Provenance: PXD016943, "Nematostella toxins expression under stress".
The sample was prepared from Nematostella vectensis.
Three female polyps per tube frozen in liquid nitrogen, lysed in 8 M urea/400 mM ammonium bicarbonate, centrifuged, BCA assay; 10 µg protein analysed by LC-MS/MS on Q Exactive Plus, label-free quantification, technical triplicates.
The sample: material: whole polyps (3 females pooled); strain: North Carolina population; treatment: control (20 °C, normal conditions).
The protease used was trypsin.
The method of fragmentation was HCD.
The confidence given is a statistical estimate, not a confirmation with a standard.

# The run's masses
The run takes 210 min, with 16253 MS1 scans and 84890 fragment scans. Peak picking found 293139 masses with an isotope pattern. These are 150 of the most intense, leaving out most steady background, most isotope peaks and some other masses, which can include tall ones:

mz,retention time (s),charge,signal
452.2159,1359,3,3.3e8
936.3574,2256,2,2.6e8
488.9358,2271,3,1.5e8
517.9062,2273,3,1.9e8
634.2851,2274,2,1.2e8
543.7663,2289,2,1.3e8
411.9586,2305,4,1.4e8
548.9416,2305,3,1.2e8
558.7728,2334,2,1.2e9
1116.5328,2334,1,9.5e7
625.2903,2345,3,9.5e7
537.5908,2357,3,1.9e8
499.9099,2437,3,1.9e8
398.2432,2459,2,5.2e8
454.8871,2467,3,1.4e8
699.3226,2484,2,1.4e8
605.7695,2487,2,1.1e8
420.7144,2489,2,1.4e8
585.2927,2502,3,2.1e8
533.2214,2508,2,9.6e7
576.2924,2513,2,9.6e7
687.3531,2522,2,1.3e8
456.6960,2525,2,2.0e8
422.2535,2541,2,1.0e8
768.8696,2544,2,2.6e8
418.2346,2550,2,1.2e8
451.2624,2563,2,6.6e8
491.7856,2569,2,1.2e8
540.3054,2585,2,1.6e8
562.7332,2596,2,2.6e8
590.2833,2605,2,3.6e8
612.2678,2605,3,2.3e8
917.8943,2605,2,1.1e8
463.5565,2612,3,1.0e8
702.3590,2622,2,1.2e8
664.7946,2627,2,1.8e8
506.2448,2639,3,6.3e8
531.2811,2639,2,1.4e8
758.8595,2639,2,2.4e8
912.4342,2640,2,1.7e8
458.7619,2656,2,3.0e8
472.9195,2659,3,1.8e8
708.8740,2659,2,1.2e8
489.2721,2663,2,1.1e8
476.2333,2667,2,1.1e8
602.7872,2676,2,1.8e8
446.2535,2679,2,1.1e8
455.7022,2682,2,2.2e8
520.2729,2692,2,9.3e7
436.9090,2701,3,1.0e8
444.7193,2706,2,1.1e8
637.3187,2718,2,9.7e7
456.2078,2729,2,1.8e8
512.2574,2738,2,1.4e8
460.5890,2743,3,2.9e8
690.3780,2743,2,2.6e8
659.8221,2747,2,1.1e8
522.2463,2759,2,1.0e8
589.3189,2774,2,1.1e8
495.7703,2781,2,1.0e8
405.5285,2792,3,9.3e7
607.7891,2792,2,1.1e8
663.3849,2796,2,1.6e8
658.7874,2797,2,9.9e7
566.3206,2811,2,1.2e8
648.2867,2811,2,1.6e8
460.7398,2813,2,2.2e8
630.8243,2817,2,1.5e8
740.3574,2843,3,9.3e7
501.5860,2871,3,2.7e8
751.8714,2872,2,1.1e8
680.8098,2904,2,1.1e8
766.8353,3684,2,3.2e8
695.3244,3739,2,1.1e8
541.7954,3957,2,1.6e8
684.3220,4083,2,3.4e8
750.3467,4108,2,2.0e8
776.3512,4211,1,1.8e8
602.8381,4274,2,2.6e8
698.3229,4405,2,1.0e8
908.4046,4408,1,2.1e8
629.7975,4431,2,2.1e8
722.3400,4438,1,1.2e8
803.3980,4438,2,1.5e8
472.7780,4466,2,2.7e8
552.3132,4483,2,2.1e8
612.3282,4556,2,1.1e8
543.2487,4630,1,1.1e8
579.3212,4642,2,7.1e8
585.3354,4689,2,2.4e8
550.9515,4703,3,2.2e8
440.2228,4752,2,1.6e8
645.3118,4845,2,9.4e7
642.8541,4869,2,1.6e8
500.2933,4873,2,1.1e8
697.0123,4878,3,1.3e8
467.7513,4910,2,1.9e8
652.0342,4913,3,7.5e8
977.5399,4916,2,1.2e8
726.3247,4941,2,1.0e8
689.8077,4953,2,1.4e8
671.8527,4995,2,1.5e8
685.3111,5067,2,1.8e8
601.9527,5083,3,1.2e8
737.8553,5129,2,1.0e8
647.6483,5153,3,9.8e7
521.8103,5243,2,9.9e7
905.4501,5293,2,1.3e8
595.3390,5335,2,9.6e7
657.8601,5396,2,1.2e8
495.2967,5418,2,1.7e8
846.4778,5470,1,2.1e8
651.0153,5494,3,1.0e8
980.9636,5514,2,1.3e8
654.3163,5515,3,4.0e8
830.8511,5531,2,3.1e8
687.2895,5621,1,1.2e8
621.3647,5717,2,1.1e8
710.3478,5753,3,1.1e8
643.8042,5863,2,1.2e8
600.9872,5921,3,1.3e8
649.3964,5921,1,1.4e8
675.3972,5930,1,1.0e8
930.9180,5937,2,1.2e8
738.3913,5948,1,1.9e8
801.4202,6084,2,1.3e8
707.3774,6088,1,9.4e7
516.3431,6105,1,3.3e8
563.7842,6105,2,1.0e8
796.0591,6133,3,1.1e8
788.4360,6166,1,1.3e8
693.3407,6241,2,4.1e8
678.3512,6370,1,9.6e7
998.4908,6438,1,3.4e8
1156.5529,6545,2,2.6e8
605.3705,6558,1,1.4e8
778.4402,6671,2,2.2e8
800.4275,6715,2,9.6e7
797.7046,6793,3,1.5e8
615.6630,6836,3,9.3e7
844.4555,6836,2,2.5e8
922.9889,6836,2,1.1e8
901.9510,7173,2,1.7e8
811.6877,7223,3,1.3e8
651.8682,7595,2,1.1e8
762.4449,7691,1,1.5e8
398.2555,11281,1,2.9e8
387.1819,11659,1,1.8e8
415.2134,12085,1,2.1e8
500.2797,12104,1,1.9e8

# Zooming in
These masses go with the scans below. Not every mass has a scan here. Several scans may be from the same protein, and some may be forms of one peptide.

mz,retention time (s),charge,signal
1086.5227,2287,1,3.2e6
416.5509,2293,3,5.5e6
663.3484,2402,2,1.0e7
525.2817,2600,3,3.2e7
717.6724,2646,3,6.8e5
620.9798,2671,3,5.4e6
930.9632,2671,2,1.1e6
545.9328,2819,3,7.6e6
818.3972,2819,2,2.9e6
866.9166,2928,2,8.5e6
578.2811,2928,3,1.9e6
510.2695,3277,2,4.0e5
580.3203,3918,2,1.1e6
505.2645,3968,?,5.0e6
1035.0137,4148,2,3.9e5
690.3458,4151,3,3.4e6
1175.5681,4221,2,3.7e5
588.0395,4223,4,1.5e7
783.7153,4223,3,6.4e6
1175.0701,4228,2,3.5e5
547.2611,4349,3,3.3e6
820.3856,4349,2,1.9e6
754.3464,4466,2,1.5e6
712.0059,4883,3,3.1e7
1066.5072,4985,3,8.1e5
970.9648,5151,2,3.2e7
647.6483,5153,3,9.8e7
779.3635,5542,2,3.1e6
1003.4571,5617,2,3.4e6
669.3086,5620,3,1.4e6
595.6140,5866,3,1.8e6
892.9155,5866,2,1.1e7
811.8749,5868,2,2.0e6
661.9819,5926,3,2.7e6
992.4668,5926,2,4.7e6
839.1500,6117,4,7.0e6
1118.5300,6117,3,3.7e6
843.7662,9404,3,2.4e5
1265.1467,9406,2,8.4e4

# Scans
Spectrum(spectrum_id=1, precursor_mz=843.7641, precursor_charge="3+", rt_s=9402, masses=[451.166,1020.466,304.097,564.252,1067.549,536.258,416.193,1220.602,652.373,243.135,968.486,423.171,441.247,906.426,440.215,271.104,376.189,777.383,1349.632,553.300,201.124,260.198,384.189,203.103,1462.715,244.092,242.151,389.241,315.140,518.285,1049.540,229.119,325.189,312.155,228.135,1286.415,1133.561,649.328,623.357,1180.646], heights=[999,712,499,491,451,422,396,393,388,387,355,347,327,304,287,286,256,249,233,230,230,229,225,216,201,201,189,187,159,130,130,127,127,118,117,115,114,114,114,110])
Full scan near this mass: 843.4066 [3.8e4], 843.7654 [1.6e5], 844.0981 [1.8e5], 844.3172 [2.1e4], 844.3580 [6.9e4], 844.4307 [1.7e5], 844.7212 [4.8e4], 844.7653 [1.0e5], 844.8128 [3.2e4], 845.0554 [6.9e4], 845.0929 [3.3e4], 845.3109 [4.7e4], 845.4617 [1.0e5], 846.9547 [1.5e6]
Possible peptides: {"AGWTPVQDLVIESLNEQMEELK": 0.99}
Source protein: Dystrophin (NEMVEDRAFT_v1g105253, A7S5C8)
What each peak is: {"int(SL)": 201.124, "int(VQ)": 228.135, "int(DL)": 229.119, "int(IE)": 243.135, "int(QD)": 244.092, "y2": 260.198, "int(PVQ)": 325.189, "y3": 389.241, "b4": 416.193, "int(PVQD)": 440.215, "y4": 518.285, "int(PVQDL)": 553.300, "y5": 649.328, "int(PVQDLV)": 652.373, "y6": 777.383, "y7": 906.426, "b9": 968.486, "y8": 1020.466, "b10-H2O": 1049.540, "b10": 1067.549, "y9": 1133.561, "b11": 1180.646, "y10": 1220.602, "y11": 1349.632, "y12": 1462.715}

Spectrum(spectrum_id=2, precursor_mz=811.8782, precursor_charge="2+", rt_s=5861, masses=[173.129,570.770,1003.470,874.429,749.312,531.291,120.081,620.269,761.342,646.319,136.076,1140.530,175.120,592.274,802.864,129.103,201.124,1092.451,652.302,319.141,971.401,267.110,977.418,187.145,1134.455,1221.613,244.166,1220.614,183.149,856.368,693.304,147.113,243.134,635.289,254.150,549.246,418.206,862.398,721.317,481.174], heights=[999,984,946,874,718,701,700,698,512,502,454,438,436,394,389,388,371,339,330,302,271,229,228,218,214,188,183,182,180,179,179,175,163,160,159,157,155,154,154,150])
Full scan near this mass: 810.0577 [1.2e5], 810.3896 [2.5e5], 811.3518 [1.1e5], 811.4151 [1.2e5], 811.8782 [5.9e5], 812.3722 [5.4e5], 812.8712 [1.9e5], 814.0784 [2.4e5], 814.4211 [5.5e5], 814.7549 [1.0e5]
Possible peptides: {"[Gln->pyro-Glu]-QELEHELDDLNER": 0.99}
Source protein: Myosin motor domain-containing protein (NEMVEDRAFT_v1g60683, A7RUF8)
What each peak is: {"y1": 175.120, "int(EL)": 243.134, "int(EH)": 267.110, "y3": 418.206, "y4": 531.291, "y9^2+": 570.770, "a5": 592.274, "b5": 620.269, "y10^2+": 635.289, "y5": 646.319, "a6": 721.317, "b6": 749.312, "y6": 761.342, "prec-H2O^2+": 802.864, "b7": 862.398, "y7": 874.429, "b8": 977.418, "y8": 1003.470, "b9": 1092.451, "y9": 1140.530}

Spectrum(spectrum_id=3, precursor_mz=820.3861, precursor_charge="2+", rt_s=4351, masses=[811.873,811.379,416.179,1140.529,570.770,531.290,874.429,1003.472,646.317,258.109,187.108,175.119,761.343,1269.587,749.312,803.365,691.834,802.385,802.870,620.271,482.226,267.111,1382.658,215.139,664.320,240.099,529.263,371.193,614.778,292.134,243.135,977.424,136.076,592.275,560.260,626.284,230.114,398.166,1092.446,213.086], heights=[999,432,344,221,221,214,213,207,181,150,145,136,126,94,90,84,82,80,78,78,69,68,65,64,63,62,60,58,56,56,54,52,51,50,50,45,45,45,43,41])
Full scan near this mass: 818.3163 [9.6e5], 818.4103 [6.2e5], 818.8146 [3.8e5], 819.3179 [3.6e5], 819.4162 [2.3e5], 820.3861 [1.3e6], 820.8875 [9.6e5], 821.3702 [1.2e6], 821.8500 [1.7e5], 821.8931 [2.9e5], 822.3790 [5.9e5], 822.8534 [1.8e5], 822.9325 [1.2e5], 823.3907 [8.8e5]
Compared with scan 2, this peptide measures about 17.02 Da heavier. Shared peaks include scan 2's y1, y4, y5, y6, y7, y8, y9 and y9^2+.
Possible peptides: {"QELEHELDDLNER": 0.99}
Source protein: Myosin motor domain-containing protein (NEMVEDRAFT_v1g60683, A7RUF8)
What each peak is: {"y1": 175.119, "int(EL-CO)": 215.139, "a2": 230.114, "b2-H2O": 240.099, "int(EL)": 243.135, "b2": 258.109, "int(EH)": 267.111, "b3": 371.193, "b4-H2O": 482.226, "y4": 531.290, "y9^2+": 570.770, "b5-NH3": 620.271, "y10-H2O^2+": 626.284, "y5": 646.317, "y11^2+": 691.834, "b6-NH3": 749.312, "y6": 761.343, "prec-H2O^2+": 811.379, "prec-NH3^2+": 811.873, "y7": 874.429, "b8-NH3": 977.424, "y8": 1003.472, "b9-NH3": 1092.446, "y9": 1140.529, "y11": 1382.658}

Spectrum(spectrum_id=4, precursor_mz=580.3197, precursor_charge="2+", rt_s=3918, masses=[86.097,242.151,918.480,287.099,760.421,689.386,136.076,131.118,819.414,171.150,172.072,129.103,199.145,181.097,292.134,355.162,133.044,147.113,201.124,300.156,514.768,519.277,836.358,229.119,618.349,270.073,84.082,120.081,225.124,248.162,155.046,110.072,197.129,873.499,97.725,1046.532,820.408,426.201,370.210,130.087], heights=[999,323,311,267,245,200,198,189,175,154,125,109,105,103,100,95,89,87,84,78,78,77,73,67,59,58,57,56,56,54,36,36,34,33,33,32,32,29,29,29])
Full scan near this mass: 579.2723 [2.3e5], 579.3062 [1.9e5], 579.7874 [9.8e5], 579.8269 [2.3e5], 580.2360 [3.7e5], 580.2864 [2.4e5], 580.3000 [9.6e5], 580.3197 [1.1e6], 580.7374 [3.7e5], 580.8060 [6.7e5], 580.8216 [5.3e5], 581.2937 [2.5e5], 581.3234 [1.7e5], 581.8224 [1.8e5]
Possible peptides: {"IQVSEDEIVK": 0.90}
Source protein: Ig-like domain-containing protein (NEMVEDRAFT_v1g246645, A7SPS4)
What each peak is: {"Imm-K-NH3": 84.082, "Imm-L/I": 86.097, "y1-H2O": 129.103, "y1-NH3": 130.087, "y1": 147.113, "b2-NH3": 225.124, "b2": 242.151, "y9-H2O^2+": 514.768, "y7": 819.414, "y8": 918.480, "y9": 1046.532}

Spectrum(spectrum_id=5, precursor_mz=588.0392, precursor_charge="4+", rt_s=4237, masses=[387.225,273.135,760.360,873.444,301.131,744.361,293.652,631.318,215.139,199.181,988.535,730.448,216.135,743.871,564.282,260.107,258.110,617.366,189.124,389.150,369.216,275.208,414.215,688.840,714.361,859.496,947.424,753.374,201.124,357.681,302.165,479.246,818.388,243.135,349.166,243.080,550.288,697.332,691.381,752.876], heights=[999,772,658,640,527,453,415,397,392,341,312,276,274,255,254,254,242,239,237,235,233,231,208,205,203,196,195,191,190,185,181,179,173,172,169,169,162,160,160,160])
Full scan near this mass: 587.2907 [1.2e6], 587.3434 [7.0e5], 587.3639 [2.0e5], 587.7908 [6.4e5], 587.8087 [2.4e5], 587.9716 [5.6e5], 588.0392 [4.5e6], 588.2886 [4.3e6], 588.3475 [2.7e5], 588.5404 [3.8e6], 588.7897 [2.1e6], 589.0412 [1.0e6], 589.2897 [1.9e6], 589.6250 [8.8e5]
Possible peptides: {"SKQNQQMQEMQEELDQVKK": 0.99}
Source protein: Myosin motor domain-containing protein (NEMVEDRAFT_v1g60683, A7RUF8)
What each peak is: {"b2": 216.135, "y2": 275.208, "b5^2+": 293.652, "b6-NH3^2+": 349.166, "b6^2+": 357.681, "int(MQE)": 389.150, "y9-NH3^2+": 550.288, "y5": 617.366, "y11^2+": 688.840, "b6-NH3": 697.332, "b6": 714.361, "y6": 730.448, "y12-H2O^2+": 743.871, "y12-NH3^2+": 744.361, "y12^2+": 752.876, "y12^2+ isotope": 753.374, "y13^2+": 818.388, "y7": 859.496, "y8": 988.535}

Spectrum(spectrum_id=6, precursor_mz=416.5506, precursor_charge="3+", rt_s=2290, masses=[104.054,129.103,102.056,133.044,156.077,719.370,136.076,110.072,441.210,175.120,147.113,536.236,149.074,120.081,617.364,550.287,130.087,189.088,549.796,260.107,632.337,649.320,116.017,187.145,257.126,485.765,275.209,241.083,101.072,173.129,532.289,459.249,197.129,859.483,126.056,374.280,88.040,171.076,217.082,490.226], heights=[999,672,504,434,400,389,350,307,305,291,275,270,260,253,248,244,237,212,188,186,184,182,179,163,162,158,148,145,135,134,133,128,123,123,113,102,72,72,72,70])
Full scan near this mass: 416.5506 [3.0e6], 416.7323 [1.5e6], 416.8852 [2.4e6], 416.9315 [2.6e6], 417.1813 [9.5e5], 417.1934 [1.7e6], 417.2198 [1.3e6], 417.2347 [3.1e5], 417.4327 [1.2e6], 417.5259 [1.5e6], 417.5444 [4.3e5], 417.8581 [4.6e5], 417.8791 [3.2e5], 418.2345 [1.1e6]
Against scan 5, this peptide measures about 1101.50 Da lighter. Shared peaks include that scan's y2, y5 and y7.
Possible peptides: {"MQEELDQVKK": 0.99}
Source protein: Myosin motor domain-containing protein (NEMVEDRAFT_v1g60683, A7RUF8)
What each peak is: {"Imm-D": 88.040, "Imm-Q": 101.072, "Imm-E": 102.056, "Imm-M": 104.054, "y1-H2O": 129.103, "y1-NH3": 130.087, "y1": 147.113, "b2": 260.107, "y2": 275.209, "y3": 374.280, "y8-H2O^2+": 485.765, "y9-H2O^2+": 549.796, "y9-NH3^2+": 550.287, "y5": 617.364, "y7": 859.483}

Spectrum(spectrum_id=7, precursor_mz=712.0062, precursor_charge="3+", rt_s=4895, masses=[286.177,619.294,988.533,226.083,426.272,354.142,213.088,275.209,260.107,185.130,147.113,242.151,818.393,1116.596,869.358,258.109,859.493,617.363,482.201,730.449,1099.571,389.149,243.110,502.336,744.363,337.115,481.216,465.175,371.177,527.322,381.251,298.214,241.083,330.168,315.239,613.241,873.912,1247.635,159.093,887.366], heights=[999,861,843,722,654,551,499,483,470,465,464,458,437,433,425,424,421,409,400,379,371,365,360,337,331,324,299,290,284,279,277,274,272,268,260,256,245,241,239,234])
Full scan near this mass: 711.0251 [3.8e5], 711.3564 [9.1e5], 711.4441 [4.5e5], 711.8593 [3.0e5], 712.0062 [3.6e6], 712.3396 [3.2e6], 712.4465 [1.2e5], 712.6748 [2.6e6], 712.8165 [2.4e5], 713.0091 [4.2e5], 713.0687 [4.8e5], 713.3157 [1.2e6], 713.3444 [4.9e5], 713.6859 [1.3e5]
Against scan 5, the neutral mass is about 215.13 Da lighter. The peaks in common include that scan's y2, y5, y6, y7, y8 and y13^2+.
Possible peptides: {"QNQQMQEMQEELDQVKK": 0.99}
Source protein: Myosin motor domain-containing protein (NEMVEDRAFT_v1g60683, A7RUF8)
What each peak is: {"y1": 147.113, "b2-NH3": 226.083, "b2": 243.110, "int(QE)": 258.109, "int(QM)": 260.107, "y2": 275.209, "b3-NH3": 354.142, "int(MQE)": 389.149, "b4-H2O": 481.216, "b4-NH3": 482.201, "y4": 502.336, "b5-NH3": 613.241, "y5": 617.363, "y6": 730.449, "y12-NH3^2+": 744.363, "y13^2+": 818.393, "y7": 859.493, "b7-H2O": 869.358, "y14-NH3^2+": 873.912, "b7": 887.366, "y8": 988.533, "y9-NH3": 1099.571, "y9": 1116.596, "y10": 1247.635}

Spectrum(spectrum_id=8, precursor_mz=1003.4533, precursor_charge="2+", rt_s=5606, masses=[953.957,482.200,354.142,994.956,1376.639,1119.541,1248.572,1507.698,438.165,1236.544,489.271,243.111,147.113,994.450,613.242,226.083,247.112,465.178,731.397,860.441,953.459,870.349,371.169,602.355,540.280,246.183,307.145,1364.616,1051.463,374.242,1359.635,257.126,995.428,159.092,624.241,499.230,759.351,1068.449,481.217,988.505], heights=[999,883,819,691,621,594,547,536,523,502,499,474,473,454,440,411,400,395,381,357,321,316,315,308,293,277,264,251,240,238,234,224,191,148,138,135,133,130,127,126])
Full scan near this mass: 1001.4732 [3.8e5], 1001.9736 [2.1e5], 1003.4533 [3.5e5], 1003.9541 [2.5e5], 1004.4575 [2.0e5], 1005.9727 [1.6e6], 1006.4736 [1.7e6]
Against scan 7, the neutral mass is about 128.10 Da lighter. Shared peaks include that scan's b2 and y1. Moved by the same mass: scan 7's y6 to 602.355 (y5 here), y7 to 731.397 (y6 here), y8 to 860.441 (y7 here), y9 to 988.505 (y8 here), y10 to 1119.541 (y9 here).
Possible peptides: {"QNQQMQEMQEELDQVK": 0.90}
Source protein: Myosin motor domain-containing protein (NEMVEDRAFT_v1g60683, A7RUF8)
What each peak is: {"y1": 147.113, "b2-NH3": 226.083, "b2": 243.111, "y2": 246.183, "int(QQ)": 257.126, "b3-NH3": 354.142, "b3": 371.169, "y3": 374.242, "b4-H2O": 481.217, "b4-NH3": 482.200, "y4": 489.271, "b4": 499.230, "y5": 602.355, "b5-NH3": 613.242, "y6": 731.397, "y7": 860.441, "b7-NH3": 870.349, "y8": 988.505, "prec-H2O^2+": 994.450, "prec-NH3^2+": 994.956, "y9": 1119.541, "y10": 1248.572, "y11": 1376.639, "y12": 1507.698}

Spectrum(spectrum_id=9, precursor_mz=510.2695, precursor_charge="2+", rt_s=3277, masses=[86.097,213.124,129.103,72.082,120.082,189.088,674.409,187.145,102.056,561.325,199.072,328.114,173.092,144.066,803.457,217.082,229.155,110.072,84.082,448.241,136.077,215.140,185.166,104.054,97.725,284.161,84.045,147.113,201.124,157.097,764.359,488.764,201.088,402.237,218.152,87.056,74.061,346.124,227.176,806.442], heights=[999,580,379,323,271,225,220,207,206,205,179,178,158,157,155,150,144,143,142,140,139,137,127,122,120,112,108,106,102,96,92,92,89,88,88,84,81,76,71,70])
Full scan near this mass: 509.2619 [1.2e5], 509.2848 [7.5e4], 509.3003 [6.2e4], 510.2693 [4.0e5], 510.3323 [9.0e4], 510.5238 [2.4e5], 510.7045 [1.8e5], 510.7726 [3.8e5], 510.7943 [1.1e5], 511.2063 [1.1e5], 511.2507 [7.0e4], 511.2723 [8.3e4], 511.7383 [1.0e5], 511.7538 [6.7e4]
Possible peptides: {"DTELLTEAK": 0.99}
Source protein: Dystrophin (NEMVEDRAFT_v1g105253, A7S5C8)
What each peak is: {"Imm-T": 74.061, "Imm-E-H2O": 84.045, "Imm-K-NH3": 84.082, "Imm-L/I": 86.097, "Imm-E": 102.056, "y1-H2O": 129.103, "y1": 147.113, "int(EA-CO)": 173.092, "int(LT-CO)": 187.145, "a2": 189.088, "b2-H2O": 199.072, "int(EA)": 201.088, "y2-NH3": 201.124, "int(LT)": 215.140, "b2": 217.082, "y2": 218.152, "int(LL)": 227.176, "b3-H2O": 328.114, "b3": 346.124, "y4": 448.241, "y5": 561.325, "y6": 674.409, "y7": 803.457}

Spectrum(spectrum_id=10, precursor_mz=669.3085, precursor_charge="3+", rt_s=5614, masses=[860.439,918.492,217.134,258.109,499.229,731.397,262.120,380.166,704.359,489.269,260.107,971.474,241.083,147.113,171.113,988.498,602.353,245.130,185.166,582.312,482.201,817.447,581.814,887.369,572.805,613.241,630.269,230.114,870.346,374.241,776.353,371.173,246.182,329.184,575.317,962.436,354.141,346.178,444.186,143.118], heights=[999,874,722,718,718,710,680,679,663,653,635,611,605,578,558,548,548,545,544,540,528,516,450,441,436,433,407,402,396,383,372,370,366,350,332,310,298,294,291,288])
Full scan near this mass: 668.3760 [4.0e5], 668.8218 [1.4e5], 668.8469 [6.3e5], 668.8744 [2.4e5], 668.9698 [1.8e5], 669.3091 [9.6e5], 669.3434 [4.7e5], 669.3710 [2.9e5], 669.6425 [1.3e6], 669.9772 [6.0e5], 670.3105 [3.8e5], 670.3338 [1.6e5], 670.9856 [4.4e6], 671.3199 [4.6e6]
Same neutral mass as scan 8, at another charge and at about the same time. Shared peaks include scan 8's y1, y2, y3, y4, y5, y6, y7 and y8.
Possible peptides: {"QNQQMQEMQEELDQVK": 0.99}
Source protein: Myosin motor domain-containing protein (NEMVEDRAFT_v1g60683, A7RUF8)
What each peak is: {"y1": 147.113, "int(QE-CO)": 230.114, "y2": 246.182, "int(QE)": 258.109, "int(QM)": 260.107, "b3-NH3": 354.141, "b3": 371.173, "y3": 374.241, "b4-NH3": 482.201, "y4": 489.269, "b4": 499.229, "y5": 602.353, "b5-NH3": 613.241, "b5": 630.269, "y6": 731.397, "y7": 860.439, "b7-NH3": 870.346, "b7": 887.369, "y8-NH3": 971.474, "y8": 988.498}

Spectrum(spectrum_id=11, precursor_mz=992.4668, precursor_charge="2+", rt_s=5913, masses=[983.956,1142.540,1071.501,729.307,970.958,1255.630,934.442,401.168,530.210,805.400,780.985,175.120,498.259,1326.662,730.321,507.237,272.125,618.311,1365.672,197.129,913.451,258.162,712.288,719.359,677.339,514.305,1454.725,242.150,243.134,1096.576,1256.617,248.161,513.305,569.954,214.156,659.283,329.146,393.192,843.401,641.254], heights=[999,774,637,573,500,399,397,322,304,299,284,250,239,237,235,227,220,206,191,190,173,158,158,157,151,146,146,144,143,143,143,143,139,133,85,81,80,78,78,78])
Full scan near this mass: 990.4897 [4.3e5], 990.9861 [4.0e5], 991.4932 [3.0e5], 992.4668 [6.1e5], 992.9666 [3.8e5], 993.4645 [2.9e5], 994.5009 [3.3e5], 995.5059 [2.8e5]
Possible peptides: {"[Carbamyl]-DLEEQALAHEQAVNSMR": 0.80, "other": 0.20}
Source protein: Myosin motor domain-containing protein (NEMVEDRAFT_v1g60683, A7RUF8), if the peptide is right
What each peak is: {"y1": 175.120, "int(LE)": 243.134, "b2": 272.125, "int(EQA)": 329.146, "y3": 393.192, "b3": 401.168, "y4": 507.237, "b4": 530.210, "y6": 677.339, "b6-NH3": 712.288, "y13-NH3^2+": 719.359, "b6": 729.307, "y7": 805.400, "y16^2+": 913.451, "y8": 934.442, "prec-NH3^2+": 983.956, "y9": 1071.501, "y10": 1142.540, "y11": 1255.630, "y12": 1326.662, "y13": 1454.725}

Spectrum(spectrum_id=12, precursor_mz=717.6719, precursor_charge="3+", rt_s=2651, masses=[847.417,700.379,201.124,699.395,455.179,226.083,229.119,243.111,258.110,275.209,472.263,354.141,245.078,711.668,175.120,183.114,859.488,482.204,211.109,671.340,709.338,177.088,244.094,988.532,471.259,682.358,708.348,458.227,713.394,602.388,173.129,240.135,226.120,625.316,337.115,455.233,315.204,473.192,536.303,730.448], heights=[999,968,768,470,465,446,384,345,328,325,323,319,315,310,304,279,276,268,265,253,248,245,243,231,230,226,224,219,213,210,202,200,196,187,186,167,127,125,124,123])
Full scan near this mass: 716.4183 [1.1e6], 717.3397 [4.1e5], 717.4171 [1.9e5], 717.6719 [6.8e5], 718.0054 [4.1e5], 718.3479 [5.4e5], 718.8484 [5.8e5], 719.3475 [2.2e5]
Possible peptides: {"QNQQMQEM[Oxidation]QEELDQVKK at M+1": 0.45, "QNQQM[Oxidation]QEMQEELDQVKK at M+1": 0.40}
The fragments leave the site open.
Source protein: Myosin motor domain-containing protein (NEMVEDRAFT_v1g60683, A7RUF8)
What each peak is for the first candidate: {"b2-NH3": 226.083, "b2": 243.111, "y2": 275.209, "b3-NH3": 354.141, "int(DQVK)": 471.259, "b4-NH3": 482.204, "prec-NH3^3+": 711.668, "y6": 730.448, "y7": 859.488, "y8": 988.532}

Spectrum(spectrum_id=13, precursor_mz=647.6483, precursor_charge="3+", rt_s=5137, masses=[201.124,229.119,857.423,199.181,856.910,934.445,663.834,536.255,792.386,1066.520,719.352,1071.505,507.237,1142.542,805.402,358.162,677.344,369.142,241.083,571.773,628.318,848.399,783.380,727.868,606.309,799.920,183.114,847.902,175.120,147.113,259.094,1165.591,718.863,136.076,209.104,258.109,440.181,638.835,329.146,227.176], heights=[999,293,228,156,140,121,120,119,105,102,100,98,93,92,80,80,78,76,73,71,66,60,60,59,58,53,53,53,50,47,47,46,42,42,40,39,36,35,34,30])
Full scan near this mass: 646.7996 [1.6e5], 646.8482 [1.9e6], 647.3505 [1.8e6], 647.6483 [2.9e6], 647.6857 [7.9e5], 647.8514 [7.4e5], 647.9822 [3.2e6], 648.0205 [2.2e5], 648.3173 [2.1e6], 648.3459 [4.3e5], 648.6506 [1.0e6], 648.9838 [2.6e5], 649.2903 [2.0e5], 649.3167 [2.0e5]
Possible peptides: {"DLEEQALAHEQAVNSMR": 0.99}
Source protein: Myosin motor domain-containing protein (NEMVEDRAFT_v1g60683, A7RUF8)
What each peak is: {"y1": 175.120, "a2": 201.124, "int(AH)": 209.104, "b2": 229.119, "int(EE-H2O)": 241.083, "int(EQ)": 258.109, "int(EE)": 259.094, "int(EQA)": 329.146, "b3": 358.162, "y4": 507.237, "y9^2+": 536.255, "y10^2+": 571.773, "y5": 606.309, "y11^2+": 628.318, "y12^2+": 663.834, "y6": 677.344, "y13-H2O^2+": 718.863, "y13-NH3^2+": 719.352, "y13^2+": 727.868, "y14-H2O^2+": 783.380, "y14^2+": 792.386, "y7": 805.402, "y15-H2O^2+": 847.902, "y15-NH3^2+": 848.399, "y15^2+": 856.910, "y8": 934.445, "y9": 1071.505, "y10": 1142.542}

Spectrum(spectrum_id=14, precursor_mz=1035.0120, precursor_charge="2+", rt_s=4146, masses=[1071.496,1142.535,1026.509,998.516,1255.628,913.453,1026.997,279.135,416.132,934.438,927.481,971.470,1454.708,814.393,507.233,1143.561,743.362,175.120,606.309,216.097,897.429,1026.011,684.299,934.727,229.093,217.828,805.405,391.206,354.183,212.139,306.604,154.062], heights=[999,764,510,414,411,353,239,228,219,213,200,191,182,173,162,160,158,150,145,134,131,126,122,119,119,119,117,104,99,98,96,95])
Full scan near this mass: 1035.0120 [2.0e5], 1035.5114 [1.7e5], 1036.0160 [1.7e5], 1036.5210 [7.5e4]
Compared with scan 13, this peptide measures about 128.09 Da heavier. The peaks in common include scan 13's y1, y4, y5, y7, y8, y9 and y10.
Possible peptides: {"KDLEEQALAHEQAVNSMR": 0.99}
Source protein: Myosin motor domain-containing protein (NEMVEDRAFT_v1g60683, A7RUF8)
What each peak is: {"y1": 175.120, "y4": 507.233, "y5": 606.309, "b6": 743.362, "y7": 805.405, "b7": 814.393, "y16^2+": 913.453, "b8": 927.481, "y8": 934.438, "b9": 998.516, "prec-H2O^2+": 1026.011, "prec-NH3^2+": 1026.509, "y9": 1071.496, "y10": 1142.535, "y11": 1255.628, "y13": 1454.708}

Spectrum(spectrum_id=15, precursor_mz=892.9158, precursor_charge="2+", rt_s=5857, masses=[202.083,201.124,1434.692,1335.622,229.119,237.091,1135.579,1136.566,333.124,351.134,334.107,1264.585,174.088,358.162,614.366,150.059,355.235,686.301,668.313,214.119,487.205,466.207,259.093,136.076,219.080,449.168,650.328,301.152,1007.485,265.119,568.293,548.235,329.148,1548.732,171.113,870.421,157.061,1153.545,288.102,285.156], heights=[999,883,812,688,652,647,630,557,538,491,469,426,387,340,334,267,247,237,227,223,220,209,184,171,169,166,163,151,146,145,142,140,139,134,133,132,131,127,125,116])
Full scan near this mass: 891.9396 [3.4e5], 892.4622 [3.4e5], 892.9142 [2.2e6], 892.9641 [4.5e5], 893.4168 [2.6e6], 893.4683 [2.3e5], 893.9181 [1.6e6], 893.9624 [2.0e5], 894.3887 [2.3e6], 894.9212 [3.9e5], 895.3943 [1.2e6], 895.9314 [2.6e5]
Against scan 13, the neutral mass is about 156.11 Da lighter. The peaks in common include scan 13's b2 and b3. Moved by the same mass: that scan's y4 to 351.134 (y3 here).
Possible peptides: {"DLEEQALAHEQAVNSM": 0.99}
Source protein: Myosin motor domain-containing protein (NEMVEDRAFT_v1g60683, A7RUF8)
What each peak is: {"y1": 150.059, "int(AV)": 171.113, "int(NS-CO)": 174.088, "a2": 201.124, "int(NS)": 202.083, "int(VN)": 214.119, "y2-H2O": 219.080, "b2": 229.119, "y2": 237.091, "int(EE)": 259.093, "int(AVN)": 285.156, "int(VNS)": 301.152, "int(EQA)": 329.148, "y3-H2O": 333.124, "y3-NH3": 334.107, "y3": 351.134, "b3": 358.162, "int(AHEQ)": 466.207, "b4": 487.205, "b12^2+": 668.313, "b6": 686.301, "b8": 870.421, "b9": 1007.485, "y11-NH3": 1153.545, "b11": 1264.585, "b12": 1335.622, "b13": 1434.692, "b14": 1548.732}

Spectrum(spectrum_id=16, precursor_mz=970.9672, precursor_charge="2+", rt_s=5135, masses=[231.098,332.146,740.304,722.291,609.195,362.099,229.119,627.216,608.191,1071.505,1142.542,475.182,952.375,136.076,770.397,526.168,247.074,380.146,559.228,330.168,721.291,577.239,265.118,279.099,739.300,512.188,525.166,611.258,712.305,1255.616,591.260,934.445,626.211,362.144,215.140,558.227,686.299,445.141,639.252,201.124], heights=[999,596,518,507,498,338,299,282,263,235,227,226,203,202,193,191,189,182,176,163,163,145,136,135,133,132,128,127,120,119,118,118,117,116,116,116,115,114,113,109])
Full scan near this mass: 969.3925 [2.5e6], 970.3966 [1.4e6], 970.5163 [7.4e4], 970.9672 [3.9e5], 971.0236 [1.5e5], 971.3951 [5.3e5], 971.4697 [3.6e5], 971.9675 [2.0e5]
Same neutral mass as scan 13, in a different charge state and at about the same time. The peaks in common include scan 13's b2, y8, y9 and y10.
Possible peptides: {"DLEEQALAHEQAVNSMR": 0.90}
Source protein: Myosin motor domain-containing protein (NEMVEDRAFT_v1g60683, A7RUF8)
What each peak is: {"a2": 201.124, "b2": 229.119, "a3": 330.168, "b6": 686.299, "y8": 934.445, "y9": 1071.505, "y10": 1142.542, "y11": 1255.616}

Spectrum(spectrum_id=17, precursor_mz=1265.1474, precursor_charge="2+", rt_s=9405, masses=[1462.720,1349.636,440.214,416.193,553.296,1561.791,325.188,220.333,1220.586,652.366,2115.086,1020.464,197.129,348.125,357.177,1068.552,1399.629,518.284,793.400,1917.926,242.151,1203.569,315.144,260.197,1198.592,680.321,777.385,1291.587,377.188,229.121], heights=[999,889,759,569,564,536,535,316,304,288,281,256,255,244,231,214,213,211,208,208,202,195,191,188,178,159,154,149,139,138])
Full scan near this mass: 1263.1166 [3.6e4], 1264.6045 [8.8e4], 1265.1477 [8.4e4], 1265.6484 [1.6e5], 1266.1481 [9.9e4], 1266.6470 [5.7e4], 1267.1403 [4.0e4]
The same neutral mass as scan 1, in a different charge state and at about the same time. Shared peaks include that scan's b4, y2, y4, y6, y8, y10, y11 and y12.
Possible peptides: {"AGWTPVQDLVIESLNEQMEELK": 0.90}
Source protein: Dystrophin (NEMVEDRAFT_v1g105253, A7S5C8)
What each peak is: {"int(PV)": 197.129, "int(DL)": 229.121, "y2": 260.197, "b3": 315.144, "int(PVQ)": 325.188, "int(QDL)": 357.177, "b4": 416.193, "int(PVQD)": 440.214, "y4": 518.284, "int(PVQDL)": 553.296, "int(PVQDLV)": 652.366, "y6": 777.385, "y8": 1020.464, "y10-NH3": 1203.569, "y10": 1220.586, "y11": 1349.636, "y12": 1462.720, "y13": 1561.791, "y16": 1917.926}

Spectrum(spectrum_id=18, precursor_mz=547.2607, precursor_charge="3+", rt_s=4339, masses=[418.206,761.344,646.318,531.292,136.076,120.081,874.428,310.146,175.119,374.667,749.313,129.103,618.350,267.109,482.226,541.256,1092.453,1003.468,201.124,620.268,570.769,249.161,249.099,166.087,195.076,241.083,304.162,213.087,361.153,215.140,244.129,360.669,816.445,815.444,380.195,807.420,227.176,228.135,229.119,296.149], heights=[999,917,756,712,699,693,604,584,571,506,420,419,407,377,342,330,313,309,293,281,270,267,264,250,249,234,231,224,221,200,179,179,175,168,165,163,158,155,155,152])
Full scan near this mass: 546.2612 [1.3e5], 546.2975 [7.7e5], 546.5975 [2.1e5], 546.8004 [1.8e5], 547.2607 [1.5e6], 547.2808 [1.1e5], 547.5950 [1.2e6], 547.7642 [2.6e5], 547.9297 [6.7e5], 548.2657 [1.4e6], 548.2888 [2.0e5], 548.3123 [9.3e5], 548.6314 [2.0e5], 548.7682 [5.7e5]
The same neutral mass as scan 3, in a different charge state and at about the same time. The peaks in common include that scan's y1, y4, y5, y6, y7, y8 and y9^2+.
Possible peptides: {"QELEHELDDLNER": 0.99}
Source protein: Myosin motor domain-containing protein (NEMVEDRAFT_v1g60683, A7RUF8)
What each peak is: {"y1": 175.119, "int(LD-CO)": 201.124, "int(LN)": 228.135, "int(LD)": 229.119, "b2-NH3": 241.083, "int(EH-H2O)": 249.099, "int(EH)": 267.109, "y2": 304.162, "b5-H2O^2+": 310.146, "b6-H2O^2+": 374.667, "int(LEH)": 380.195, "y3": 418.206, "b4-H2O": 482.226, "y4": 531.292, "prec-H2O^3+": 541.256, "y9^2+": 570.769, "b5-NH3": 620.268, "y5": 646.318, "b6-NH3": 749.313, "y6": 761.344, "y7": 874.428, "y8": 1003.468, "b9-NH3": 1092.453}

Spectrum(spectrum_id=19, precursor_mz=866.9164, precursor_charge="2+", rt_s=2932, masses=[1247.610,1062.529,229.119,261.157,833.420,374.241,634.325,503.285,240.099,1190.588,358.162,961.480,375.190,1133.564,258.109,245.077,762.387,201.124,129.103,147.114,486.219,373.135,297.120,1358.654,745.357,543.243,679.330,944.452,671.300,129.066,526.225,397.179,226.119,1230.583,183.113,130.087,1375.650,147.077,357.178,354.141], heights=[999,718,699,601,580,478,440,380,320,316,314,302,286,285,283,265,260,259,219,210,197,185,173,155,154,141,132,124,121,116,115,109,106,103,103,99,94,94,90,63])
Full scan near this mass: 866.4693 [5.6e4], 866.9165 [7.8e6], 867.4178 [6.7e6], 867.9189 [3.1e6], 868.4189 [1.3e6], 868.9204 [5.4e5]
Possible peptides: {"LDEQGGATQAQMELNK": 0.99}
Source protein: Myosin motor domain-containing protein (NEMVEDRAFT_v1g60683, A7RUF8)
What each peak is: {"int(GA)": 129.066, "y1-H2O": 129.103, "y1-NH3": 130.087, "y1": 147.114, "a2": 201.124, "b2": 229.119, "int(EQ-H2O)": 240.099, "int(DE)": 245.077, "int(EQ)": 258.109, "y2": 261.157, "int(ELN)": 357.178, "b3": 358.162, "int(DEQ)": 373.135, "y3": 374.241, "b4": 486.219, "y4": 503.285, "b5": 543.243, "y5": 634.325, "b7": 671.300, "y13-H2O^2+": 679.330, "y6-NH3": 745.357, "y6": 762.387, "y7": 833.420, "y8-NH3": 944.452, "y8": 961.480, "y9": 1062.529, "y10": 1133.564, "y11": 1190.588, "y12-NH3": 1230.583, "y12": 1247.610}

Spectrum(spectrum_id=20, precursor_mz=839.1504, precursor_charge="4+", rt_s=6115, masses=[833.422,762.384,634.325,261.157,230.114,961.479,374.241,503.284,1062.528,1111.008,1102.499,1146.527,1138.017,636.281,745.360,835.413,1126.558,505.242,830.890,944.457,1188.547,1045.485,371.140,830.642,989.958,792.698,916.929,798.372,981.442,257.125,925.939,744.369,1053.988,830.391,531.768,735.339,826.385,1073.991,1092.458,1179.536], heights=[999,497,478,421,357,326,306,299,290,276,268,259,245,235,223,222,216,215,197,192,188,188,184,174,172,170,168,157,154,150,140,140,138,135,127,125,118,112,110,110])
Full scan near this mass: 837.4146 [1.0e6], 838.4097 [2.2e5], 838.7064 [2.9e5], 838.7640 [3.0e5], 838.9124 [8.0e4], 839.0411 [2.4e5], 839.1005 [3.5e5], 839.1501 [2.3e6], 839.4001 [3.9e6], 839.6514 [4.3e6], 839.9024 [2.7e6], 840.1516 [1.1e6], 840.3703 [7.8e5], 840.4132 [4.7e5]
Compared with scan 19, the neutral mass is about 1620.75 Da heavier. Recurring here: that scan's y2, y3, y4, y5, y6, y7, y8 and y9.
Possible peptides: {"QELEHELDDLNERLDEQGGATQAQMELNK": 0.90}
Source protein: Myosin motor domain-containing protein (NEMVEDRAFT_v1g60683, A7RUF8)
What each peak is: {"a2": 230.114, "y2": 261.157, "y3": 374.241, "y4": 503.284, "y9^2+": 531.768, "y5": 634.325, "y6-H2O": 744.369, "y6-NH3": 745.360, "y6": 762.384, "b21^3+": 798.372, "y7": 833.422, "b15-NH3^2+": 916.929, "y8-NH3": 944.457, "y8": 961.479, "b16-NH3^2+": 981.442, "b16^2+": 989.958, "b17^2+": 1053.988, "y9": 1062.528, "b18-NH3^2+": 1073.991, "b9-NH3": 1092.458, "b19-NH3^2+": 1102.499, "b19^2+": 1111.008, "b20-NH3^2+": 1138.017, "b20^2+": 1146.527, "b21-NH3^2+": 1188.547}

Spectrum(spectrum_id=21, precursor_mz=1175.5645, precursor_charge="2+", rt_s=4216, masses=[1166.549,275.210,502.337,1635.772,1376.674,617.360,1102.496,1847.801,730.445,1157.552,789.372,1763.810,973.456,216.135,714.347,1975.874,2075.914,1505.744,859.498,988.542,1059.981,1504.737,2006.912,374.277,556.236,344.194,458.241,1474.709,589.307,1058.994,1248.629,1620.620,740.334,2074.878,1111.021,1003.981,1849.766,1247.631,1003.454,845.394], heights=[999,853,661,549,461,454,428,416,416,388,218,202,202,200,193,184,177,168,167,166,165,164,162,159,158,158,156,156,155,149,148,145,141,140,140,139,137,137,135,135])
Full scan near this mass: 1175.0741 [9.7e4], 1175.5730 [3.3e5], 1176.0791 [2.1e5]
Possible peptides: {"SKQNQQMQEMQEELDQVKK at M+1": 0.90}
Source protein: Myosin motor domain-containing protein (NEMVEDRAFT_v1g60683, A7RUF8)
What each peak is: {"b2": 216.135, "y2": 275.210, "b3": 344.194, "y3": 374.277, "b4": 458.241, "y4": 502.337, "y5": 617.360, "b6": 714.347, "y6": 730.445, "b7": 845.394, "y7": 859.498, "b8": 973.456, "y8": 988.542, "y16^2+": 1003.454, "y17-NH3^2+": 1058.994, "b9": 1102.496, "prec-NH3^2+": 1166.549, "y10": 1247.631, "y10 isotope": 1248.629, "y11": 1376.674, "y12": 1504.737, "y12 isotope": 1505.744, "y13": 1635.772, "y14": 1763.810, "b15": 1847.801, "b16": 1975.874, "b17": 2074.878}

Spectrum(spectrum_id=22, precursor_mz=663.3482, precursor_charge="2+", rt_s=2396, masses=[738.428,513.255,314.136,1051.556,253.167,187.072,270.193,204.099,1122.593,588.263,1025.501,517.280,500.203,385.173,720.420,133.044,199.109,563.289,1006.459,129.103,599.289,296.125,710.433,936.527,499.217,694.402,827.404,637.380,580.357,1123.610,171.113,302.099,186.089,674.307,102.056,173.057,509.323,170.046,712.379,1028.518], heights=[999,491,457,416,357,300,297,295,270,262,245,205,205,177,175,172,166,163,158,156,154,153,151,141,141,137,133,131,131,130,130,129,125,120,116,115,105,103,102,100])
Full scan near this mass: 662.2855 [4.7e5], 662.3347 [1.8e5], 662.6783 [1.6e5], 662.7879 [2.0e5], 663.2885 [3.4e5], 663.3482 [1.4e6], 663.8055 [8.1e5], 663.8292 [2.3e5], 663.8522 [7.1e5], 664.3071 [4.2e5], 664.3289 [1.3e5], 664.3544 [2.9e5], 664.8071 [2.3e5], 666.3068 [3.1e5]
Possible peptides: {"LRPAAAGTPTDANA": 0.99}
Source protein: Ig-like domain-containing protein (NEMVEDRAFT_v1g246645, A7SPS4)
What each peak is: {"int(TP-CO)": 171.113, "y2-H2O": 186.089, "y2-NH3": 187.072, "int(TP)": 199.109, "y2": 204.099, "b2-NH3": 253.167, "b2": 270.193, "int(PTD-H2O)": 296.125, "int(PTD)": 314.136, "int(PTDA)": 385.173, "int(PTDAN)": 499.217, "b5": 509.323, "b11-H2O^2+": 517.280, "b6": 580.357, "y6": 588.263, "b7": 637.380, "a8": 710.433, "b8-H2O": 720.420, "b8": 738.428, "b10": 936.527, "b11": 1051.556, "b12": 1122.593}

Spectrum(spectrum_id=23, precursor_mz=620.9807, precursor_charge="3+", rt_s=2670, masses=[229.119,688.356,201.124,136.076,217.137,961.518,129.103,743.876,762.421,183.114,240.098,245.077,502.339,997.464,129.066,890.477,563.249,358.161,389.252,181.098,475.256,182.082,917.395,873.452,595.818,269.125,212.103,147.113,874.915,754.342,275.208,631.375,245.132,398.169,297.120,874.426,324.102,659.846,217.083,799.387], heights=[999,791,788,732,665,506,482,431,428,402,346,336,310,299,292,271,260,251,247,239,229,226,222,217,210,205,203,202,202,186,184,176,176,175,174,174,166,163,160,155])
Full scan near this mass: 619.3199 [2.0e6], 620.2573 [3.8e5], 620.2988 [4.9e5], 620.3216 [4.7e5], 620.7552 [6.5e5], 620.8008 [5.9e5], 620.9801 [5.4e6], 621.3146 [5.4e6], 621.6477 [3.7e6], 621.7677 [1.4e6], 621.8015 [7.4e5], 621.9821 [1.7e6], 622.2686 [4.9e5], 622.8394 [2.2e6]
Relative to scan 19, the neutral mass is about 128.10 Da heavier. Shared peaks include scan 19's b2, b3 and y1. Shifted by that mass: that scan's y2 to 389.252 (y3 here), y3 to 502.339 (y4 here), y4 to 631.375 (y5 here), y5 to 762.421 (y6 here), y6 to 890.477 (y7 here).
Possible peptides: {"LDEQGGATQAQMELNKK": 0.99}
Source protein: Myosin motor domain-containing protein (NEMVEDRAFT_v1g60683, A7RUF8)
What each peak is: {"int(GA)": 129.066, "y1-H2O": 129.103, "y1": 147.113, "a2": 201.124, "int(DE-CO)": 217.083, "b2": 229.119, "int(DE)": 245.077, "y2": 275.208, "b3": 358.161, "y3": 389.252, "y4": 502.339, "y10^2+": 595.818, "y5": 631.375, "y12^2+": 659.846, "y13^2+": 688.356, "y14-NH3^2+": 743.876, "b8-H2O": 754.342, "y6": 762.421, "y7-NH3": 873.452, "y16^2+": 874.426, "y7": 890.477, "y8": 961.518}

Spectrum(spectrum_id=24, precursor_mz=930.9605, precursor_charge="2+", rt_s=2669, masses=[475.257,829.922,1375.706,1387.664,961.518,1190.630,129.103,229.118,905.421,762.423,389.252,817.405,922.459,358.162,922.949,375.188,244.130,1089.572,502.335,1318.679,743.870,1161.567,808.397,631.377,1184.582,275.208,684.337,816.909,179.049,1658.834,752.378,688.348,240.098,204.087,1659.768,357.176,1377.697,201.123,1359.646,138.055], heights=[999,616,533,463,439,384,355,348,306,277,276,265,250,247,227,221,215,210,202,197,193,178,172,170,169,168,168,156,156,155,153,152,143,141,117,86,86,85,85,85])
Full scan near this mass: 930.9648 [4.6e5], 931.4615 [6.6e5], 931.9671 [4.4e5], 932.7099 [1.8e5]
Same neutral mass as scan 23, at another charge and at about the same time. The peaks in common include scan 23's b3, y2, y3, y4, y5, y6, y8 and y13^2+.
Possible peptides: {"LDEQGGATQAQMELNKK": 0.90}
Source protein: Myosin motor domain-containing protein (NEMVEDRAFT_v1g60683, A7RUF8)
What each peak is: {"y1-H2O": 129.103, "a2": 201.123, "b2": 229.118, "y2": 275.208, "int(ELN)": 357.176, "b3": 358.162, "y3": 389.252, "y4": 502.335, "y5": 631.377, "y13^2+": 688.348, "y14-NH3^2+": 743.870, "y14^2+": 752.378, "y6": 762.423, "y15-NH3^2+": 808.397, "y15^2+": 816.909, "y15^2+ isotope": 817.405, "prec-NH3^2+": 922.459, "y8": 961.518, "y9": 1089.572, "y10": 1190.630, "y12": 1318.679, "y13": 1375.706}

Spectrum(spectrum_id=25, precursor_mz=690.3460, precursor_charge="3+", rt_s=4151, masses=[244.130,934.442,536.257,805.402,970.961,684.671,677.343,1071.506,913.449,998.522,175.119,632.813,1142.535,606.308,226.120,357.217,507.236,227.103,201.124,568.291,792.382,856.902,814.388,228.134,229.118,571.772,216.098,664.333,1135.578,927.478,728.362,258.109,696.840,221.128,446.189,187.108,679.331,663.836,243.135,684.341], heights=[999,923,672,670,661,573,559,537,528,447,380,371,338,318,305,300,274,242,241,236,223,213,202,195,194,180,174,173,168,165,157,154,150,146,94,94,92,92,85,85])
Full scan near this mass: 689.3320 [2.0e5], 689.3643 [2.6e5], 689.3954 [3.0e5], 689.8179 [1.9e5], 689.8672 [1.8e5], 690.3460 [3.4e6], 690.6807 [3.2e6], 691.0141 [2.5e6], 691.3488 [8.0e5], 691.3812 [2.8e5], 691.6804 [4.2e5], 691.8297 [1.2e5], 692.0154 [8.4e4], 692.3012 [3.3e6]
The same neutral mass as scan 14, at another charge and at about the same time. The peaks in common include that scan's y1, y4, y5, y7, y8, y9, y10 and y16^2+.
Possible peptides: {"KDLEEQALAHEQAVNSMR": 0.99}
Source protein: Myosin motor domain-containing protein (NEMVEDRAFT_v1g60683, A7RUF8)
What each peak is: {"y1": 175.119, "int(DL-CO)": 201.124, "b2-H2O": 226.120, "b2-NH3": 227.103, "int(DL)": 229.118, "int(LE)": 243.135, "b2": 244.130, "int(EQ)": 258.109, "b3": 357.217, "y4": 507.236, "y9^2+": 536.257, "b10^2+": 568.291, "y10^2+": 571.772, "y5": 606.308, "b11^2+": 632.813, "y12^2+": 663.836, "y6": 677.343, "prec-H2O^3+": 684.341, "prec-NH3^3+": 684.671, "b12^2+": 696.840, "y14^2+": 792.382, "y7": 805.402, "b7": 814.388, "y15^2+": 856.902, "y16^2+": 913.449, "b8": 927.478, "y8": 934.442, "y17^2+": 970.961, "b9": 998.522, "y9": 1071.506, "b10": 1135.578, "y10": 1142.535}

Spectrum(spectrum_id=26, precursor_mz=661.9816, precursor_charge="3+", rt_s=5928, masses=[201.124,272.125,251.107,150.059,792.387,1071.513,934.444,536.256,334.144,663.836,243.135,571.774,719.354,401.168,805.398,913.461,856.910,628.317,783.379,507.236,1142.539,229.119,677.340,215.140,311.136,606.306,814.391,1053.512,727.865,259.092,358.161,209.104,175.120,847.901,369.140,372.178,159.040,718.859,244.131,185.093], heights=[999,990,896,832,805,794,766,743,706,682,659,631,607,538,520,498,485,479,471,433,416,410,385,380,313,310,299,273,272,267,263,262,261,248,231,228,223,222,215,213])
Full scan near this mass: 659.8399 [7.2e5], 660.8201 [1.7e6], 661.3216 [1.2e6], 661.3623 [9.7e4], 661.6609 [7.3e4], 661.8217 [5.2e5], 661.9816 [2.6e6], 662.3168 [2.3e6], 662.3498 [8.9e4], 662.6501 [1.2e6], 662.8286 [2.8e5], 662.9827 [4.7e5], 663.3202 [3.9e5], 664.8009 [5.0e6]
Relative to scan 13, the neutral mass is about 43.00 Da heavier. The peaks in common include scan 13's y9^2+, y10, y10^2+, y11^2+, y12^2+, y13^2+, y14^2+ and y15^2+. Moved by the same mass: that scan's b2 to 272.125, b3 to 401.168.
Possible peptides: {"[Carbamyl]-DLEEQALAHEQAVNSMR": 0.85, "other": 0.15}
Source protein: Myosin motor domain-containing protein (NEMVEDRAFT_v1g60683, A7RUF8)
What each peak is: {"b1": 159.040, "y1": 175.120, "int(AH)": 209.104, "int(LE-CO)": 215.140, "int(LE)": 243.135, "a2": 244.131, "int(EE)": 259.092, "b2": 272.125, "int(LEE)": 372.178, "b3": 401.168, "y4": 507.236, "y9^2+": 536.256, "y10^2+": 571.774, "y5": 606.306, "y11^2+": 628.317, "y12^2+": 663.836, "y6": 677.340, "y13-H2O^2+": 718.859, "y13-NH3^2+": 719.354, "y13^2+": 727.865, "y14-H2O^2+": 783.379, "y14^2+": 792.387, "y7": 805.398, "y15-H2O^2+": 847.901, "y15^2+": 856.910, "y8": 934.444, "y9": 1071.513, "y10": 1142.539}

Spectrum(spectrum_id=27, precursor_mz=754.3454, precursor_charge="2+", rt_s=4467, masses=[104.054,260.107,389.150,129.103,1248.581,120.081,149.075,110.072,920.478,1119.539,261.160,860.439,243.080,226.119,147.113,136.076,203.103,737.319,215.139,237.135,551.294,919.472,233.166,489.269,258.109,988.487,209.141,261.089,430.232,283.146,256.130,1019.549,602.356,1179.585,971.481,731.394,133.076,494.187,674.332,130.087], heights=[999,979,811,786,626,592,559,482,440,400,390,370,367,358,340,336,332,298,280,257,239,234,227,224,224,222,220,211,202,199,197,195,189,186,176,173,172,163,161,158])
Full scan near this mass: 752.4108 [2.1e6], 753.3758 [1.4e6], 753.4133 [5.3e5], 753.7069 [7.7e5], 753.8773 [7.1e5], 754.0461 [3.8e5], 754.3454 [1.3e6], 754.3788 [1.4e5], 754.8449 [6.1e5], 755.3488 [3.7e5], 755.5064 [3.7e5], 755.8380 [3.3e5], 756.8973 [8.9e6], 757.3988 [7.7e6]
Compared with scan 8, the neutral mass is about 498.22 Da lighter. Shared peaks include scan 8's y1, y4, y5, y6, y7, y9 and y10.
Possible peptides: {"MQEMQEELDQVK": 0.99}
Source protein: Myosin motor domain-containing protein (NEMVEDRAFT_v1g60683, A7RUF8)
What each peak is: {"Imm-M": 104.054, "y1-H2O": 129.103, "y1-NH3": 130.087, "y1": 147.113, "b2-NH3": 243.080, "int(QE)": 258.109, "b2": 260.107, "int(EM)": 261.089, "b3": 389.150, "y4": 489.269, "y5": 602.356, "y6": 731.394, "y7": 860.439, "y9": 1119.539, "y10": 1248.581}

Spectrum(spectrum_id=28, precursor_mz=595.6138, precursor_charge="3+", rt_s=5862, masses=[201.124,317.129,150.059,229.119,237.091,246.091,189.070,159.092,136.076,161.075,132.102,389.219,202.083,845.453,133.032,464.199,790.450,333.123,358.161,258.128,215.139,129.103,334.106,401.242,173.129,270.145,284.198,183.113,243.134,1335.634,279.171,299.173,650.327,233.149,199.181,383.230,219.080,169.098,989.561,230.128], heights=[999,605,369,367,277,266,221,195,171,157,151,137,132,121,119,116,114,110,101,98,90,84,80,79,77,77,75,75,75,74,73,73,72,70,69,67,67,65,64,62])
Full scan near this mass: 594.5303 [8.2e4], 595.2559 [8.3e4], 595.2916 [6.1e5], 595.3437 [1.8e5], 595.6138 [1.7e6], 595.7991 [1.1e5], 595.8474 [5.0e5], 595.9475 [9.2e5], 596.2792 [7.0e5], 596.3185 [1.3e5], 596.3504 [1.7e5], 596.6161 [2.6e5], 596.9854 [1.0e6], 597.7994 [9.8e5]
Same neutral mass as scan 15, in a different charge state and at about the same time. The peaks in common include that scan's b2, b3, b12, y1 and y2.
Possible peptides: {"DLEEQALAHEQAVNSM": 0.90}
Source protein: Myosin motor domain-containing protein (NEMVEDRAFT_v1g60683, A7RUF8)
What each peak is: {"y1": 150.059, "a2": 201.124, "y2-H2O": 219.080, "b2": 229.119, "y2": 237.091, "int(QAV)": 299.173, "y3-H2O": 333.123, "y3-NH3": 334.106, "b3": 358.161, "b12": 1335.634}

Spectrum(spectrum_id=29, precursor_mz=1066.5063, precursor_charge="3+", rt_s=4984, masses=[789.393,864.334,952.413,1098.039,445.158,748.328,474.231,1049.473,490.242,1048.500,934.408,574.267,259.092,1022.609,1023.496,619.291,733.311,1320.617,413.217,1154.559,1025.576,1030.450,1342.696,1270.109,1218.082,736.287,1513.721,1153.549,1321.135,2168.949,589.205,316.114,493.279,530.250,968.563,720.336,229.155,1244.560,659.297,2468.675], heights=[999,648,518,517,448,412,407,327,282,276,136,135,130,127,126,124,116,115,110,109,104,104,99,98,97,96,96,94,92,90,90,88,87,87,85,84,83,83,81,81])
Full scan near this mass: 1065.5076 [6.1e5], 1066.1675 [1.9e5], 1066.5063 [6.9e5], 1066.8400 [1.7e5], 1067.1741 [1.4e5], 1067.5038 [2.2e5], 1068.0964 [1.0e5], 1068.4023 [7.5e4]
Possible peptides: {"ADEEITSQQPIGGDLEAAQNQNEQHQAFK at M+1": 0.45, "ADEEITSQ[Deamidated]QPIGGDLEAAQNQNEQHQAFK": 0.05, "ADEEITSQQ[Deamidated]PIGGDLEAAQNQNEQHQAFK": 0.05, "other": 0.45}
A deamidated peptide is hard to tell from a heavier isotope of the unmodified one.
Source protein: Dystrophin (NEMVEDRAFT_v1g105253, A7S5C8), if the peptide is right
What each peak is for the first candidate: {"b3": 316.114, "b4": 445.158, "y4": 493.279, "b6": 659.297, "y20^2+": 1098.039, "y21-NH3^2+": 1153.549, "y13": 1513.721}

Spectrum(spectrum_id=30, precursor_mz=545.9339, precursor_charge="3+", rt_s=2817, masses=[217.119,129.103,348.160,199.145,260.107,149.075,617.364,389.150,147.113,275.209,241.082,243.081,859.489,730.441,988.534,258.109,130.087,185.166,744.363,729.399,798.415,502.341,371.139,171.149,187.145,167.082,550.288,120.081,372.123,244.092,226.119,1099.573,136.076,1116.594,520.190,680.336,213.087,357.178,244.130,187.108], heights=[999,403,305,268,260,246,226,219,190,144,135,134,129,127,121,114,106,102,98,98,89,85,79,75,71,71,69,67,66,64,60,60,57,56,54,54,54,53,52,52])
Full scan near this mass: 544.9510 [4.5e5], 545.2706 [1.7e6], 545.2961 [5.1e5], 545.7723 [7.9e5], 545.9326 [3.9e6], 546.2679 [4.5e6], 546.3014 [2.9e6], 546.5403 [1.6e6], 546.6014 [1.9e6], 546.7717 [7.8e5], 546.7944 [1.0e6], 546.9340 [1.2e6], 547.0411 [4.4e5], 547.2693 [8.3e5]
Relative to scan 27, the neutral mass is about 128.10 Da heavier. The peaks in common include that scan's b2, b3 and y1. Shifted by that mass: scan 27's y4 to 617.364 (y5 here), y6 to 859.489 (y7 here), y7 to 988.534 (y8 here).
Possible peptides: {"MQEMQEELDQVKK": 0.99}
Source protein: Myosin motor domain-containing protein (NEMVEDRAFT_v1g60683, A7RUF8)
What each peak is: {"y1-H2O": 129.103, "y1-NH3": 130.087, "y1": 147.113, "b2-NH3": 243.081, "b2": 260.107, "y2": 275.209, "int(LDQ)": 357.178, "b3-H2O": 371.139, "b3-NH3": 372.123, "b3": 389.150, "y4": 502.341, "b4": 520.190, "y9-NH3^2+": 550.288, "y5": 617.364, "y6": 730.441, "y12-NH3^2+": 744.363, "y7": 859.489, "y8": 988.534, "y9-NH3": 1099.573, "y9": 1116.594}

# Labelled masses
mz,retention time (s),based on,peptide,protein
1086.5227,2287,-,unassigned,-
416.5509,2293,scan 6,MQEELDQVKK,Myosin motor domain-containing protein (A7RUF8)
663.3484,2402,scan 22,LRPAAAGTPTDANA,Ig-like domain-containing protein (A7SPS4)
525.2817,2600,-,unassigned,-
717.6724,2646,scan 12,QNQQMQEM[Oxidation]QEELDQVKK at M+1 (site uncertain),Myosin motor domain-containing protein (A7RUF8)
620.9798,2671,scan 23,LDEQGGATQAQMELNKK,Myosin motor domain-containing protein (A7RUF8)
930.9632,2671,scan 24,LDEQGGATQAQMELNKK,Myosin motor domain-containing protein (A7RUF8)
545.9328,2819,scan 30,MQEMQEELDQVKK,Myosin motor domain-containing protein (A7RUF8)
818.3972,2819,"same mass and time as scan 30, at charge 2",MQEMQEELDQVKK,Myosin motor domain-containing protein (A7RUF8)
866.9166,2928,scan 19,LDEQGGATQAQMELNK,Myosin motor domain-containing protein (A7RUF8)
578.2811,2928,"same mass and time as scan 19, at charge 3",LDEQGGATQAQMELNK,Myosin motor domain-containing protein (A7RUF8)
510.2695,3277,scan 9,DTELLTEAK,Dystrophin (A7S5C8)
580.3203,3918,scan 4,IQVSEDEIVK,Ig-like domain-containing protein (A7SPS4)
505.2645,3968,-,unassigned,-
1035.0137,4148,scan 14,KDLEEQALAHEQAVNSMR,Myosin motor domain-containing protein (A7RUF8)
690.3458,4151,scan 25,KDLEEQALAHEQAVNSMR,Myosin motor domain-containing protein (A7RUF8)
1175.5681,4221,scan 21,SKQNQQMQEMQEELDQVKK at M+1,Myosin motor domain-containing protein (A7RUF8)
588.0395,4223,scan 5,SKQNQQMQEMQEELDQVKK,Myosin motor domain-containing protein (A7RUF8)
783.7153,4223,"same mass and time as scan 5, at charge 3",SKQNQQMQEMQEELDQVKK,Myosin motor domain-containing protein (A7RUF8)
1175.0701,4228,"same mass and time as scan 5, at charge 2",SKQNQQMQEMQEELDQVKK,Myosin motor domain-containing protein (A7RUF8)
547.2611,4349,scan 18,QELEHELDDLNER,Myosin motor domain-containing protein (A7RUF8)
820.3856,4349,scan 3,QELEHELDDLNER,Myosin motor domain-containing protein (A7RUF8)
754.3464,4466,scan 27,MQEMQEELDQVK,Myosin motor domain-containing protein (A7RUF8)
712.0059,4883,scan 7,QNQQMQEMQEELDQVKK,Myosin motor domain-containing protein (A7RUF8)
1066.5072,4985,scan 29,ADEEITSQQPIGGDLEAAQNQNEQHQAFK at M+1 (only a guess),"Dystrophin (A7S5C8), if the peptide is right"
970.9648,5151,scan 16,DLEEQALAHEQAVNSMR,Myosin motor domain-containing protein (A7RUF8)
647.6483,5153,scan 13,DLEEQALAHEQAVNSMR,Myosin motor domain-containing protein (A7RUF8)
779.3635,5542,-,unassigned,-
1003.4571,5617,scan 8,QNQQMQEMQEELDQVK,Myosin motor domain-containing protein (A7RUF8)
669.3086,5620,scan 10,QNQQMQEMQEELDQVK,Myosin motor domain-containing protein (A7RUF8)
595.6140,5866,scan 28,DLEEQALAHEQAVNSM,Myosin motor domain-containing protein (A7RUF8)
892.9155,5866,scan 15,DLEEQALAHEQAVNSM,Myosin motor domain-containing protein (A7RUF8)
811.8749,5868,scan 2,[Gln->pyro-Glu]-QELEHELDDLNER,Myosin motor domain-containing protein (A7RUF8)
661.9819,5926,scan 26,[Carbamyl]-DLEEQALAHEQAVNSMR,Myosin motor domain-containing protein (A7RUF8)
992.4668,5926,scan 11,[Carbamyl]-DLEEQALAHEQAVNSMR (uncertain),"Myosin motor domain-containing protein (A7RUF8), if the peptide is right"
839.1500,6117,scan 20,QELEHELDDLNERLDEQGGATQAQMELNK,Myosin motor domain-containing protein (A7RUF8)
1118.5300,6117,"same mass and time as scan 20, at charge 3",QELEHELDDLNERLDEQGGATQAQMELNK,Myosin motor domain-containing protein (A7RUF8)
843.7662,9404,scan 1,AGWTPVQDLVIESLNEQMEELK,Dystrophin (A7S5C8)
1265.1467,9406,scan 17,AGWTPVQDLVIESLNEQMEELK,Dystrophin (A7S5C8)

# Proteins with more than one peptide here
- Scans 1, 9 and 17: 2 peptides of Dystrophin (NEMVEDRAFT_v1g105253, A7S5C8). These scans cover residues 212-233 and 789-797 of its 852 residues. Scan 29 may belong here too.
- Scans 2, 3, 5, 6, 7, 8, 10, 12, 13, 14, 15, 16, 18, 19, 20, 21, 23, 24, 25, 26, 27, 28 and 30: 13 peptides of Myosin motor domain-containing protein (NEMVEDRAFT_v1g60683, A7RUF8). These scans cover residues 419-448 and 458-494 of its 513 residues. Scan 11 may belong here too.
- Scans 4 and 22: 2 peptides of Ig-like domain-containing protein (NEMVEDRAFT_v1g246645, A7SPS4). These scans cover residues 152-161 and 413-426 of its 426 residues.